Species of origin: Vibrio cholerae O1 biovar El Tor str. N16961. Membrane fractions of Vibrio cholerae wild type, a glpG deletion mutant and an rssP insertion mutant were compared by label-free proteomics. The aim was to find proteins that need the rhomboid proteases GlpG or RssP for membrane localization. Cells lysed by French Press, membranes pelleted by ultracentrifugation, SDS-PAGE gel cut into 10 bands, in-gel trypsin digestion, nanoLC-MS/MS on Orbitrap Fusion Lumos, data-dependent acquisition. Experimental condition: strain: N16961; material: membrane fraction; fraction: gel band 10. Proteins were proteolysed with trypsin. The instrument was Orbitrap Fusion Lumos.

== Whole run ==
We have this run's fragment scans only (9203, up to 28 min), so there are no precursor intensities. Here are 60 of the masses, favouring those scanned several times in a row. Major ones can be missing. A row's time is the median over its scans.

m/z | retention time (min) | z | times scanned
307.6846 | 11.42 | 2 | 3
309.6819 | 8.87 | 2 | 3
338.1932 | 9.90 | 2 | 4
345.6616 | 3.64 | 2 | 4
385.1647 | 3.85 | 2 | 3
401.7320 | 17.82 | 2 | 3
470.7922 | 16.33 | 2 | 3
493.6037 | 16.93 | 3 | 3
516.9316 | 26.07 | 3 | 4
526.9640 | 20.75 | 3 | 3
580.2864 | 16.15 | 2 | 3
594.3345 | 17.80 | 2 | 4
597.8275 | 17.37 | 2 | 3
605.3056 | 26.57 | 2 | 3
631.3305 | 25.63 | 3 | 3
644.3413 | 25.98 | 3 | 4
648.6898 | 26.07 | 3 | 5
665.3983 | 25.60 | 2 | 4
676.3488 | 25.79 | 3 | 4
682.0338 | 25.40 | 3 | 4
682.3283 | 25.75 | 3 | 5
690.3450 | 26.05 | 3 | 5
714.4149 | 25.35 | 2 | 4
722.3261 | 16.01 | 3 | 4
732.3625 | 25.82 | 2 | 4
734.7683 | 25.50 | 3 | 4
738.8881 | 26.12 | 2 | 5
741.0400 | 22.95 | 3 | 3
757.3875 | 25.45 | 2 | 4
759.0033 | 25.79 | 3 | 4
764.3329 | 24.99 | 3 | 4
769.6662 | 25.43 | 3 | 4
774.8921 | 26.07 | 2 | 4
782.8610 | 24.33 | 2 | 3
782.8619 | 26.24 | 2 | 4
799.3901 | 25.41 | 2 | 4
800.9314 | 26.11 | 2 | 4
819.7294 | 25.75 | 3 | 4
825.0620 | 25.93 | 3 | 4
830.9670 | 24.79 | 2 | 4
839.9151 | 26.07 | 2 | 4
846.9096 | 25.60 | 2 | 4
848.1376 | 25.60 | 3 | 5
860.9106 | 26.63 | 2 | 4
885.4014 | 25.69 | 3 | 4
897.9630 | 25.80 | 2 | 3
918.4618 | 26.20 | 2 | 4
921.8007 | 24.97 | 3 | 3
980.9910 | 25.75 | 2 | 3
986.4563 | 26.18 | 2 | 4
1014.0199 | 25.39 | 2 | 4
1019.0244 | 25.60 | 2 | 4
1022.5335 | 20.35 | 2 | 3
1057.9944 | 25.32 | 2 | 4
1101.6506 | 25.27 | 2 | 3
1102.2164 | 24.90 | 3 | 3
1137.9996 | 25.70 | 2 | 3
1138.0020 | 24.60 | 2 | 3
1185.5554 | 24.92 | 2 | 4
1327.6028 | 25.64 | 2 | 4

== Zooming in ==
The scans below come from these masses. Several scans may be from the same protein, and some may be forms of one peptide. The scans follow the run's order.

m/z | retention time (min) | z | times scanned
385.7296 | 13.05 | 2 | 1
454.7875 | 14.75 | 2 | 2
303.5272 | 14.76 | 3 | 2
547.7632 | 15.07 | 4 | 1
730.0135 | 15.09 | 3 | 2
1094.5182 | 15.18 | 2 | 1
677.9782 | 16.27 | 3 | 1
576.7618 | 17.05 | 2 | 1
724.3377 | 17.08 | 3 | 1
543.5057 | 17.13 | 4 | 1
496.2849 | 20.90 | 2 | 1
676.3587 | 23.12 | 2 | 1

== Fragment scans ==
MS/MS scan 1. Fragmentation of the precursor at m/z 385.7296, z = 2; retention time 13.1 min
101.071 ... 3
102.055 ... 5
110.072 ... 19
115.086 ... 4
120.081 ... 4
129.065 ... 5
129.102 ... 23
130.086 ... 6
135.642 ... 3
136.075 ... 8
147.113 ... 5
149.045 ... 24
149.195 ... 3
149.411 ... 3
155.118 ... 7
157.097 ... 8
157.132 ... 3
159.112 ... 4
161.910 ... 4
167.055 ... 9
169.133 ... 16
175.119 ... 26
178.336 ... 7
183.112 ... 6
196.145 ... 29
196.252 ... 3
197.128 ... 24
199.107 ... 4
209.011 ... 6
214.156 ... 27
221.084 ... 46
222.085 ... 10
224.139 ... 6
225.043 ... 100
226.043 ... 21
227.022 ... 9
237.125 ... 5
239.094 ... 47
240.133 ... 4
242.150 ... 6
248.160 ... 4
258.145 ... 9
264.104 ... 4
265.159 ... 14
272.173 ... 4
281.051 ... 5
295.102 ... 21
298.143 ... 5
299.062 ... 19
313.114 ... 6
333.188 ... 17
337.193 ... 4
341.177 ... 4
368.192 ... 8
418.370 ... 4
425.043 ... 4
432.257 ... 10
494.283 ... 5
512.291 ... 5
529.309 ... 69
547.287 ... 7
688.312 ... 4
Candidate sequences:
- QLPVGTR (0.90)
Peak labels:
- 101.071: a1
- 175.119: y1
- 214.156: a2
- 224.139: b2-H2O
- 240.133: int. VGT-H2O
- 242.150: b2
- 258.145: int. VGT
- 265.159: y5++
- 333.188: y3
- 432.257: y4
- 529.309: y5

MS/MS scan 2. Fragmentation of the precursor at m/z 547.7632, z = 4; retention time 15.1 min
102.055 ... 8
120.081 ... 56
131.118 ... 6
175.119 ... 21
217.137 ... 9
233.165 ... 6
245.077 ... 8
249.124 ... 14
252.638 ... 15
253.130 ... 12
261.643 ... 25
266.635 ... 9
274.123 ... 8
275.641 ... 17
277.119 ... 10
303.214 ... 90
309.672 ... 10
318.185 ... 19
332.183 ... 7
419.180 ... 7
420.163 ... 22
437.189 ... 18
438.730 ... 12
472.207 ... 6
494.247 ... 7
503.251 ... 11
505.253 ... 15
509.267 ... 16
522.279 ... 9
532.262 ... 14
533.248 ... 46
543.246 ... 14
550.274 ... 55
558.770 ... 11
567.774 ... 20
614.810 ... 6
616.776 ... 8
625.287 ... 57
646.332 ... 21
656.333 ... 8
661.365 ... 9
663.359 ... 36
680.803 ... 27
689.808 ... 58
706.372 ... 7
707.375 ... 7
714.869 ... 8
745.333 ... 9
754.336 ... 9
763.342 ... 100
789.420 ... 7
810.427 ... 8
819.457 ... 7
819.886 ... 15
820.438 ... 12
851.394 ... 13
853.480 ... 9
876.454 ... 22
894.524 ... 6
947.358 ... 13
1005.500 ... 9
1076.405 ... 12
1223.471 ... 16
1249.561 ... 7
Candidate sequences:
- QGHNILFEDEESQDKDKR (0.99)
Peak labels:
- 102.055: imm E
- 120.081: imm F
- 175.119: y1
- 245.077: int. ED
- 249.124: int. FE-CO
- 266.635: b5-H2O++
- 275.641: b5++
- 277.119: int. FE
- 303.214: y2
- 332.183: b6++
- 419.180: b4-H2O
- 420.163: b4-NH3
- 437.189: b4
- 438.730: y7++
- 494.247: y8-H2O++
- 503.251: y8++
- 522.279: a5
- 532.262: b5-H2O
- 533.248: b5-NH3
- 550.274: b5
- 558.770: y9-H2O++
- 567.774: y9++
- 616.776: y10-NH3++
- 625.287: y10++
- 646.332: b6-NH3
- 661.365: y5
- 663.359: b6
- 680.803: y11-H2O++
- 689.808: y11++
- 754.336: y12-H2O++
- 763.342: y12++
- 789.420: y6
- 810.427: b7
- 819.886: y13++
- 876.454: y7
- 1005.500: y8
- 1249.561: y10

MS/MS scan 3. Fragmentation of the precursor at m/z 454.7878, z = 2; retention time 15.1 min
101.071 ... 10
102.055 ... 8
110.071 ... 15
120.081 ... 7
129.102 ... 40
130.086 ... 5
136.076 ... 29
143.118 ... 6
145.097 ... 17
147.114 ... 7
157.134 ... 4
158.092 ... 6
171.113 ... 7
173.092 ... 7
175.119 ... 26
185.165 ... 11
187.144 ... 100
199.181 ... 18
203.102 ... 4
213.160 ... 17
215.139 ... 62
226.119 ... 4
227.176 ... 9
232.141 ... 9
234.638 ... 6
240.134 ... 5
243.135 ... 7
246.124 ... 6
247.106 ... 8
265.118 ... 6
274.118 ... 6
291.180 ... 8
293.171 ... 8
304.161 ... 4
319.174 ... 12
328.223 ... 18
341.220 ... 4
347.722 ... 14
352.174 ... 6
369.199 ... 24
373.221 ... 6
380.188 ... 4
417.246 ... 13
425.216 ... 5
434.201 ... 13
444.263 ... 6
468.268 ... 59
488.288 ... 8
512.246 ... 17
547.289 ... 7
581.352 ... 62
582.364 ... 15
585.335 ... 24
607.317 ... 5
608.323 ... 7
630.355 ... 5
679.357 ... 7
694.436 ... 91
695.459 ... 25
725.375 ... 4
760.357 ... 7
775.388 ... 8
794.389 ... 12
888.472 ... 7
Candidate sequences:
- TLLIVHGR (0.99)
Peak labels:
- 110.071: imm H
- 158.092: y1-NH3
- 175.119: y1
- 185.165: int. IV-CO
- 187.144: a2
- 199.181: int. LL-CO
- 213.160: int. IV
- 215.139: b2
- 227.176: int. LL
- 232.141: y2
- 234.638: y4++
- 291.180: y5++
- 328.223: b3
- 347.722: y6++
- 352.174: y3-NH3
- 369.199: y3
- 468.268: y4
- 581.352: y5
- 694.436: y6

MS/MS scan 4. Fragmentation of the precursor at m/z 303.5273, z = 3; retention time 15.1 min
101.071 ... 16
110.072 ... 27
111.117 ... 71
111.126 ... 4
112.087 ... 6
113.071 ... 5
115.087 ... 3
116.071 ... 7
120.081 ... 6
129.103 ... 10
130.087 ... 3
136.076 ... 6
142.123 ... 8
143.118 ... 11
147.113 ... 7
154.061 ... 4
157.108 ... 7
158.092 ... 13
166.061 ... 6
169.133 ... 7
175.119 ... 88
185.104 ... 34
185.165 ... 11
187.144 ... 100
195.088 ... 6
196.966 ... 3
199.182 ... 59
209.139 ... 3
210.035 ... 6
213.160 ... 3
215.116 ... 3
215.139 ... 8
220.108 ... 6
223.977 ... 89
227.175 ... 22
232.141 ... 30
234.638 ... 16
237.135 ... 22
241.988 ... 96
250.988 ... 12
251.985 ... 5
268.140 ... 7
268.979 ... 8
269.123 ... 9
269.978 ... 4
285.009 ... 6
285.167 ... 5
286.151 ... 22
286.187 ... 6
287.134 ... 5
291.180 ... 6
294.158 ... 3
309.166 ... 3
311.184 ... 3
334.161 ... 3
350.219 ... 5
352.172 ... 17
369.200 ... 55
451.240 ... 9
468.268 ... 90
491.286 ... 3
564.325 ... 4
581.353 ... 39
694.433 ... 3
Same neutral mass as scan 3, in a different charge state and at about the same time. Recurring here: scan 3's y1, y2, y3, y4, y4++, y5, y5++ and y6.
Candidate sequences:
- TLLIVHGR (0.99)
Peak labels:
- 110.072: imm H
- 112.087: imm R-NH3
- 157.108: y1-H2O
- 158.092: y1-NH3
- 175.119: y1
- 185.104: y3++
- 185.165: int. IV-CO
- 187.144: a2
- 195.088: int. HG
- 199.182: int. LL-CO
- 209.139: int. VH-CO
- 213.160: int. IV
- 215.116: y2-NH3
- 215.139: b2
- 227.175: int. LL
- 232.141: y2
- 234.638: y4++
- 237.135: int. VH
- 291.180: y5++
- 294.158: int. VHG
- 350.219: int. IVH
- 352.172: y3-NH3
- 369.200: y3
- 451.240: y4-NH3
- 468.268: y4
- 564.325: y5-NH3
- 581.353: y5
- 694.433: y6

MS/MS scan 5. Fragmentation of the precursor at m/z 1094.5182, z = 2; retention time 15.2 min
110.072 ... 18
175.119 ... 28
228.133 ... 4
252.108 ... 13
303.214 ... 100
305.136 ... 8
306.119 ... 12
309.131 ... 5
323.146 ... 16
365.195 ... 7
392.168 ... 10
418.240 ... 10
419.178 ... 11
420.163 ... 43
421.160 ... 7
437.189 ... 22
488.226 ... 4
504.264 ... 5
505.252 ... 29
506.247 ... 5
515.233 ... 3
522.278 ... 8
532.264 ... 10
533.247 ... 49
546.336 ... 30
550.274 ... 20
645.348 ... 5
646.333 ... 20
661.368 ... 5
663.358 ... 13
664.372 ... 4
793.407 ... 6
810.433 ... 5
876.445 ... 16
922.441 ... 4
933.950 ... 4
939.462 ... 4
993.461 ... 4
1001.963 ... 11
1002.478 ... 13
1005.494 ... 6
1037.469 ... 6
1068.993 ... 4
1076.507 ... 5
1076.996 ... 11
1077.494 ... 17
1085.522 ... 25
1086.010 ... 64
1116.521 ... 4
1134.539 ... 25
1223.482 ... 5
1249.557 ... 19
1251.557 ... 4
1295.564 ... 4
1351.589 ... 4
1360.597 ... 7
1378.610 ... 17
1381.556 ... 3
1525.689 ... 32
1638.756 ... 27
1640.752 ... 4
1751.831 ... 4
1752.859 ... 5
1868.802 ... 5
The same neutral mass as scan 2, at another charge and at about the same time. Recurring here: scan 2's b6, b7, y1, y2, y5, y7, y8 and y10.
Candidate sequences:
- QGHNILFEDEESQDKDKR (0.99)
Peak labels:
- 110.072: imm H
- 175.119: y1
- 228.133: int. NI
- 252.108: int. HN
- 303.214: y2
- 305.136: b3-H2O
- 306.119: b3-NH3
- 309.131: int. GHN
- 323.146: b3
- 365.195: int. HNI
- 418.240: y3
- 419.178: b4-H2O
- 420.163: b4-NH3
- 437.189: b4
- 522.278: a5
- 532.264: b5-H2O
- 533.247: b5-NH3
- 546.336: y4
- 550.274: b5
- 645.348: b6-H2O
- 646.333: b6-NH3
- 661.368: y5
- 663.358: b6
- 793.407: b7-NH3
- 810.433: b7
- 876.445: y7
- 922.441: b8-NH3
- 939.462: b8
- 993.461: y16-NH3++
- 1001.963: y16++
- 1005.494: y8
- 1037.469: b9-NH3
- 1085.522: p-H2O++
- 1086.010: p-NH3++
- 1116.521: y9-H2O
- 1134.539: y9
- 1249.557: y10
- 1295.564: b11-NH3
- 1360.597: y11-H2O
- 1378.610: y11
- 1525.689: y12
- 1638.756: y13
- 1751.831: y14
- 1868.802: b16-NH3

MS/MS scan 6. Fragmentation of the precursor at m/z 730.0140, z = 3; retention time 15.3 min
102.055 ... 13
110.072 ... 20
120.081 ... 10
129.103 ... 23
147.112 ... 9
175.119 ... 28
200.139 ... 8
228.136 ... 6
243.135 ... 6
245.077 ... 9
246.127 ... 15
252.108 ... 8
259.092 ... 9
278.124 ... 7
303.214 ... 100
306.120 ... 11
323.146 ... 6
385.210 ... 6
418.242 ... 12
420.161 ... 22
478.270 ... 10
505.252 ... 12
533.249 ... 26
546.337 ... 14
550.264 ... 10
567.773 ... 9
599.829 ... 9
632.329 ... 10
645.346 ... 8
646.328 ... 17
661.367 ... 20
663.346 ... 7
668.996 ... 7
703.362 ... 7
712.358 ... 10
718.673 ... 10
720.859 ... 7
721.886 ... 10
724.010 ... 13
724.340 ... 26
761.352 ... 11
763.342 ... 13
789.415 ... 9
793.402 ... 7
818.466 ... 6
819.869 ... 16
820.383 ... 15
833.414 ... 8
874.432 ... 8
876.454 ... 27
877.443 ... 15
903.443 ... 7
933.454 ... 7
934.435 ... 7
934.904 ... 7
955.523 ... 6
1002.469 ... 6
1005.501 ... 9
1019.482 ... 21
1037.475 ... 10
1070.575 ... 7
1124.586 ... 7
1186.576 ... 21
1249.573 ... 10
Same neutral mass as scan 5, at another charge and at about the same time. The peaks in common include scan 5's y1, y2, y3, y4, y5, y7, y8 and y10.
Candidate sequences:
- QGHNILFEDEESQDKDKR (0.99)
Peak labels:
- 102.055: imm E
- 110.072: imm H
- 120.081: imm F
- 175.119: y1
- 200.139: int. NI-CO
- 228.136: int. NI
- 245.077: int. ED
- 252.108: int. HN
- 259.092: int. EE
- 303.214: y2
- 306.120: b3-NH3
- 323.146: b3
- 418.242: y3
- 420.161: b4-NH3
- 533.249: b5-NH3
- 546.337: y4
- 550.264: b5
- 567.773: y9++
- 645.346: b6-H2O
- 646.328: b6-NH3
- 661.367: y5
- 663.346: b6
- 724.010: p-H2O+++
- 724.340: p-NH3+++
- 763.342: y12++
- 789.415: y6
- 793.402: b7-NH3
- 819.869: y13++
- 876.454: y7
- 933.454: y15++
- 934.904: b16-NH3++
- 1005.501: y8
- 1037.475: b9-NH3
- 1249.573: y10

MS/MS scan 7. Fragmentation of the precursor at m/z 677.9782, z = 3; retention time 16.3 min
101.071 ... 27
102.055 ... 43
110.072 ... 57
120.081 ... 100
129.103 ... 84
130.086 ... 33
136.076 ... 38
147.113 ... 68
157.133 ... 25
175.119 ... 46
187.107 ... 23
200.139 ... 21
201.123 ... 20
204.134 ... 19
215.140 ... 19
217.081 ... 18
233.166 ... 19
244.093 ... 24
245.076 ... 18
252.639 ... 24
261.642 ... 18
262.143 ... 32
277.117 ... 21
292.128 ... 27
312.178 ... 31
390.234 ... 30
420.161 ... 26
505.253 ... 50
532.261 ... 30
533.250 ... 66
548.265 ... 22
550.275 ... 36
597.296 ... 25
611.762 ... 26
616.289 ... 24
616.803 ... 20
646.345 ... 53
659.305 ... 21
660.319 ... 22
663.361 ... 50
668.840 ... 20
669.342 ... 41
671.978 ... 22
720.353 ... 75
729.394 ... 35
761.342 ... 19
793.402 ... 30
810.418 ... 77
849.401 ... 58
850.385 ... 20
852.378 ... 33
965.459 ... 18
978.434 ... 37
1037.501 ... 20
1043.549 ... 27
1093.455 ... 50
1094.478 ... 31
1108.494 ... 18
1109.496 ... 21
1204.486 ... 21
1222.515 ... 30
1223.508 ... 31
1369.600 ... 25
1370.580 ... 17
Compared with scan 6, the neutral mass is about 156.11 Da lighter. The peaks in common include that scan's b5 and b6. Moved by the same mass: that scan's y3 to 262.143 (y2 here), y4 to 390.234 (y3 here), y5 to 505.253 (y4 here), y7 to 720.353 (y6 here), y8 to 849.401 (y7 here).
Candidate sequences:
- QGHNILFEDEESQDKDK (0.99)
Peak labels:
- 101.071: a1
- 102.055: imm E
- 110.072: imm H
- 120.081: imm F
- 129.103: y1-H2O
- 130.086: y1-NH3
- 147.113: y1
- 187.107: y3-NH3++
- 217.081: int. ES
- 244.093: int. QD
- 245.076: int. ED
- 262.143: y2
- 277.117: int. FE
- 390.234: y3
- 420.161: b4-NH3
- 505.253: y4
- 532.261: b5-H2O
- 533.250: b5-NH3
- 550.275: b5
- 611.762: y10++
- 616.289: y5-NH3
- 663.361: b6
- 671.978: p-H2O+++
- 720.353: y6
- 793.402: b7-NH3
- 810.418: b7
- 849.401: y7
- 978.434: y8
- 1093.455: y9
- 1204.486: y10-H2O
- 1222.515: y10
- 1223.508: y10 iso1
- 1369.600: y11

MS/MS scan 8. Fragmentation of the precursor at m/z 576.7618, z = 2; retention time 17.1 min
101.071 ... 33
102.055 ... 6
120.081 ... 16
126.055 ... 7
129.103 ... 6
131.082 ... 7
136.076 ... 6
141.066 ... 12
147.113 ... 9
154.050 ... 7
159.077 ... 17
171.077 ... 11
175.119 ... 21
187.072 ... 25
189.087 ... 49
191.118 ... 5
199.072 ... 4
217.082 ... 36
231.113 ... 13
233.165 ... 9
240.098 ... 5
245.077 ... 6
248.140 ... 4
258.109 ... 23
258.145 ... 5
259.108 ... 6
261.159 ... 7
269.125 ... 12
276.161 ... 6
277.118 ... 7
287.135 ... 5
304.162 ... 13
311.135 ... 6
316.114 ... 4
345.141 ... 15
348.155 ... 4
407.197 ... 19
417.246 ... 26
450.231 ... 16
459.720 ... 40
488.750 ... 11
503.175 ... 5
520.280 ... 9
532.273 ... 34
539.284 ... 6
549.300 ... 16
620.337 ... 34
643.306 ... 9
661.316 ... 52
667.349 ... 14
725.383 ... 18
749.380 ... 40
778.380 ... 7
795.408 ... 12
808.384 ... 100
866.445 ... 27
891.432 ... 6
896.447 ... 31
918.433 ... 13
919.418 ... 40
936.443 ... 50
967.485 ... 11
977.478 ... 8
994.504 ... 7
Candidate sequences:
- SEQFEDLER (0.99)
Peak labels:
- 101.071: imm Q
- 102.055: imm E
- 120.081: imm F
- 175.119: y1
- 189.087: a2
- 199.072: b2-H2O
- 217.082: b2
- 245.077: int. ED
- 259.108: int. FE-H2O
- 277.118: int. FE
- 287.135: y2-NH3
- 304.162: y2
- 345.141: b3
- 417.246: y3
- 459.720: y7-H2O++
- 532.273: y4
- 643.306: y5-H2O
- 661.316: y5
- 808.384: y6
- 918.433: y7-H2O
- 919.418: y7-NH3
- 936.443: y7
Probably mixed in: DAAFEAVTSSR/2 at m/z 577.28, with b2 187.072, b3 258.109, y4 450.231, y5 549.300, y6 620.337, y7 749.380, y8 896.447, y9 967.485

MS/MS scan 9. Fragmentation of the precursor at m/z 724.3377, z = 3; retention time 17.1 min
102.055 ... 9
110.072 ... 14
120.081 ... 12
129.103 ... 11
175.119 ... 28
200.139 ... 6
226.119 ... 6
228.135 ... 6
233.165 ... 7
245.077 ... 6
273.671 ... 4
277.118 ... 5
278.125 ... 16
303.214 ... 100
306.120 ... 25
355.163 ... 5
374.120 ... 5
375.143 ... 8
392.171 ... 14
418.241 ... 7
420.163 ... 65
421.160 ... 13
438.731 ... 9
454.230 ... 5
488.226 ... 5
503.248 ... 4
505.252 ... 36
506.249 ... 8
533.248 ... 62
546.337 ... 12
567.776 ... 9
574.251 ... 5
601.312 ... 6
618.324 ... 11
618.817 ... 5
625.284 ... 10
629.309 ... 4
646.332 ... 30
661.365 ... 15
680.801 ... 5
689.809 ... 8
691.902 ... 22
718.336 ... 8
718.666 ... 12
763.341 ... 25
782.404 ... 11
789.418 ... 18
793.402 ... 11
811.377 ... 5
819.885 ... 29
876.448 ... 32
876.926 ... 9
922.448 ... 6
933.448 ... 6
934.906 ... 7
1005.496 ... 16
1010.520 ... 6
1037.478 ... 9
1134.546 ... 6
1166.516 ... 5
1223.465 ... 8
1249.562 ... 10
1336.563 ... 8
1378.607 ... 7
Compared with scan 6, the neutral mass is about 17.03 Da lighter. The peaks in common include that scan's y6, y7, y8, y9++, y10, y12++, y13++ and y15++. Shifted by that mass: that scan's b3 to 306.120, b5 to 533.248, b6 to 646.332.
Candidate sequences:
- (pyro)-QGHNILFEDEESQDKDKR (0.99)
Peak labels:
- 102.055: imm E
- 110.072: imm H
- 120.081: imm F
- 175.119: y1
- 200.139: int. NI-CO
- 228.135: int. NI
- 245.077: int. ED
- 273.671: y4++
- 277.118: int. FE
- 278.125: a3
- 303.214: y2
- 306.120: b3
- 374.120: int. EDE
- 392.171: a4
- 418.241: y3
- 420.163: b4
- 438.731: y7++
- 503.248: y8++
- 505.252: a5
- 533.248: b5
- 546.337: y4
- 567.776: y9++
- 625.284: y10++
- 629.309: b6-NH3
- 646.332: b6
- 661.365: y5
- 680.801: y11-H2O++
- 689.809: y11++
- 718.336: p-H2O+++
- 718.666: p-NH3+++
- 763.341: y12++
- 789.418: y6
- 793.402: b7
- 811.377: y13-NH3++
- 819.885: y13++
- 876.448: y7
- 922.448: b8
- 933.448: y15++
- 934.906: b16++
- 1005.496: y8
- 1037.478: b9
- 1134.546: y9
- 1166.516: b10
- 1249.562: y10
- 1378.607: y11

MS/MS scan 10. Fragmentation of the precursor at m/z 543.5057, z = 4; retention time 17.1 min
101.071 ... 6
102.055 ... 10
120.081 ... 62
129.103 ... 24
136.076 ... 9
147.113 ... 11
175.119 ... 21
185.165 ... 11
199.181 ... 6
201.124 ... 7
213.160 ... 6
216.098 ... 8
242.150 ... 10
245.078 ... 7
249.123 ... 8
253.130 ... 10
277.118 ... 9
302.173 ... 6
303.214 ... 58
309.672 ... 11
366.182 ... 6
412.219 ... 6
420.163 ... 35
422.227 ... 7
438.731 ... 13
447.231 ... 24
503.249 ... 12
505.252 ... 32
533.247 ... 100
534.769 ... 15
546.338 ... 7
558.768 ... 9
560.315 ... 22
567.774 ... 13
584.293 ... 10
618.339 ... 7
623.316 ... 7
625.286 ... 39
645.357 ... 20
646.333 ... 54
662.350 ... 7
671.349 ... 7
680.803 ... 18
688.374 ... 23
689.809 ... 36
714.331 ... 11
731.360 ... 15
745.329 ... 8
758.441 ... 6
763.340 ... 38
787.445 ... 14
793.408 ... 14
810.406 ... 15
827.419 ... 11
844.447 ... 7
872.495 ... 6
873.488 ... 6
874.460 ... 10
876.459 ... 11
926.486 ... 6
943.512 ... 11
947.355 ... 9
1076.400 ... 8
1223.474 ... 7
The same neutral mass as scan 9, at another charge and at about the same time. Recurring here: scan 9's y4, y7, y7++, y8++, y9++, y10++, y11++ and y12++.
Candidate sequences:
- (pyro)-QGHNILFEDEESQDKDKR (0.99)
Peak labels:
- 101.071: imm Q
- 102.055: imm E
- 120.081: imm F
- 175.119: y1
- 216.098: int. SQ
- 245.078: int. ED
- 249.123: int. FE-CO
- 277.118: int. FE
- 303.214: y2
- 420.163: b4
- 438.731: y7++
- 503.249: y8++
- 505.252: a5
- 533.247: b5
- 546.338: y4
- 558.768: y9-H2O++
- 567.774: y9++
- 618.339: a6
- 625.286: y10++
- 646.333: b6
- 680.803: y11-H2O++
- 689.809: y11++
- 763.340: y12++
- 793.408: b7
- 876.459: y7

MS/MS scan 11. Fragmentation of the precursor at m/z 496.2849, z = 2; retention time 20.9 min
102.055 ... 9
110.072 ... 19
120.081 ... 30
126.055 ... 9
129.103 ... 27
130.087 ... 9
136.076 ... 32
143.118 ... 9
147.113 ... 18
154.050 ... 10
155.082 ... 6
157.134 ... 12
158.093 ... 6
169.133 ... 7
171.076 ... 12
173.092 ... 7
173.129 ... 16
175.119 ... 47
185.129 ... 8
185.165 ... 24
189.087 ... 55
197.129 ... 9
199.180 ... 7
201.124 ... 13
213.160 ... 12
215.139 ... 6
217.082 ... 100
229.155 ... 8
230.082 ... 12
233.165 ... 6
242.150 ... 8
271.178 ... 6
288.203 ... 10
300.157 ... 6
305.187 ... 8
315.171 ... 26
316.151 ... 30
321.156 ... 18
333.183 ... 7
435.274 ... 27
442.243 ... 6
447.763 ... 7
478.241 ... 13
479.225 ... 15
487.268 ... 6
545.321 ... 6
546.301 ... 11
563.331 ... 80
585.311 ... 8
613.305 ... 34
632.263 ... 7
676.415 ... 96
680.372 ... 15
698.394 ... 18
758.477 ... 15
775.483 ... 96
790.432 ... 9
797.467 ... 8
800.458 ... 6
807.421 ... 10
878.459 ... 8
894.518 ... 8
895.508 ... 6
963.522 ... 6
Candidate sequences:
- SEVIQFIR (0.90)
Peak labels:
- 102.055: imm E
- 120.081: imm F
- 158.093: y1-NH3
- 175.119: y1
- 185.165: int. VI-CO
- 189.087: a2
- 213.160: int. VI
- 217.082: b2
- 242.150: int. IQ
- 271.178: y2-NH3
- 288.203: y2
- 316.151: b3
- 435.274: y3
- 545.321: y4-H2O
- 546.301: y4-NH3
- 563.331: y4
- 676.415: y5
- 775.483: y6

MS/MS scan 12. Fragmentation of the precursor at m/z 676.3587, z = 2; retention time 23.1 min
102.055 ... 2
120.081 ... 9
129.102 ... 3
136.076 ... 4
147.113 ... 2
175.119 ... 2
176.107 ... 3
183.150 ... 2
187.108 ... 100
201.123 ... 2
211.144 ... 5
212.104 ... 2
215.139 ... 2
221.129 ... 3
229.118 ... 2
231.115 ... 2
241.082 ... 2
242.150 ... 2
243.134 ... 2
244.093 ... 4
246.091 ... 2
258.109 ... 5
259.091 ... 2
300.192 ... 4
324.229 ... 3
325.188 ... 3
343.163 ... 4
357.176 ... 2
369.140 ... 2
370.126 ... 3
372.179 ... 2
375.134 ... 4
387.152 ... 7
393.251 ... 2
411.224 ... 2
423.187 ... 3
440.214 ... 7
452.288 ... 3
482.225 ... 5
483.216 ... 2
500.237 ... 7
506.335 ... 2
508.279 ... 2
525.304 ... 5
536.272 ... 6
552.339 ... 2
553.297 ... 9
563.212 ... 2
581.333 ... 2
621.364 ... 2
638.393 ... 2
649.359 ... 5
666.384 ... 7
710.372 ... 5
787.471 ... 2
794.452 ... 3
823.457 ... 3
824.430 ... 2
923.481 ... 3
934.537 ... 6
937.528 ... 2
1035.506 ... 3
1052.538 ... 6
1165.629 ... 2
Candidate sequences:
- LDNPLIQEELPA (0.99)
Peak labels:
- 102.055: imm E
- 183.150: int. PL-CO
- 187.108: y2
- 201.123: a2
- 211.144: int. PL
- 212.104: int. NP
- 215.139: int. EL-CO
- 229.118: b2
- 241.082: int. EE-H2O
- 242.150: int. IQ
- 243.134: int. EL
- 258.109: int. QE
- 259.091: int. EE
- 300.192: y3
- 324.229: int. PLI
- 325.188: int. NPL
- 343.163: b3
- 369.140: int. QEE-H2O
- 372.179: int. EEL
- 387.152: int. QEE
- 411.224: y4-H2O
- 423.187: b4-NH3
- 440.214: b4
- 452.288: int. PLIQ
- 500.237: int. IQEE
- 525.304: a5
- 536.272: b5-NH3
- 553.297: b5
- 581.333: int. PLIQE
- 638.393: a6
- 649.359: b6-NH3
- 666.384: b6
- 710.372: int. PLIQEE
- 794.452: b7
- 923.481: b8
- 1035.506: b9-NH3
- 1052.538: b9
- 1165.629: b10

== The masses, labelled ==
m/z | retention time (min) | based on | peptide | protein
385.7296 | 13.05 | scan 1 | QLPVGTR | Flagellar protein (Q9KQ77)
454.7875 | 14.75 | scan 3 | TLLIVHGR | Smr domain-containing protein (Q9KPZ0)
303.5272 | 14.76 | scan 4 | TLLIVHGR | Smr domain-containing protein (Q9KPZ0)
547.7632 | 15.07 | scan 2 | QGHNILFEDEESQDKDKR | FixS-related protein (Q9KS25)
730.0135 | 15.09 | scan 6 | QGHNILFEDEESQDKDKR | FixS-related protein (Q9KS25)
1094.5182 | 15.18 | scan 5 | QGHNILFEDEESQDKDKR | FixS-related protein (Q9KS25)
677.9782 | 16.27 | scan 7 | QGHNILFEDEESQDKDK | FixS-related protein (Q9KS25)
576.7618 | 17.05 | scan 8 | SEQFEDLER | FixS-related protein (Q9KS25)
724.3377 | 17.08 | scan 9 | (pyro)-QGHNILFEDEESQDKDKR | FixS-related protein (Q9KS25)
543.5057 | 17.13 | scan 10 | (pyro)-QGHNILFEDEESQDKDKR | FixS-related protein (Q9KS25)
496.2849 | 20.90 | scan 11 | SEVIQFIR | Smr domain-containing protein (Q9KPZ0)
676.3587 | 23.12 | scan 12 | LDNPLIQEELPA | Flagellar protein (Q9KQ77)

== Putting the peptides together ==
- Scans 1 and 12: 2 peptides of Flagellar protein (VC_2124, Q9KQ77). These scans cover residues 64-70 and 98-109 of its 129 residues.
- Scans 2, 5, 6, 7, 8, 9 and 10: 3 peptides of FixS-related protein (VC_1436, Q9KS25). These scans cover residues 28-54 of its 54 residues.
- Scans 3, 4 and 11: 2 peptides of Smr domain-containing protein (VC_2222, Q9KPZ0). These scans cover residues 106-113 and 122-129 of its 192 residues.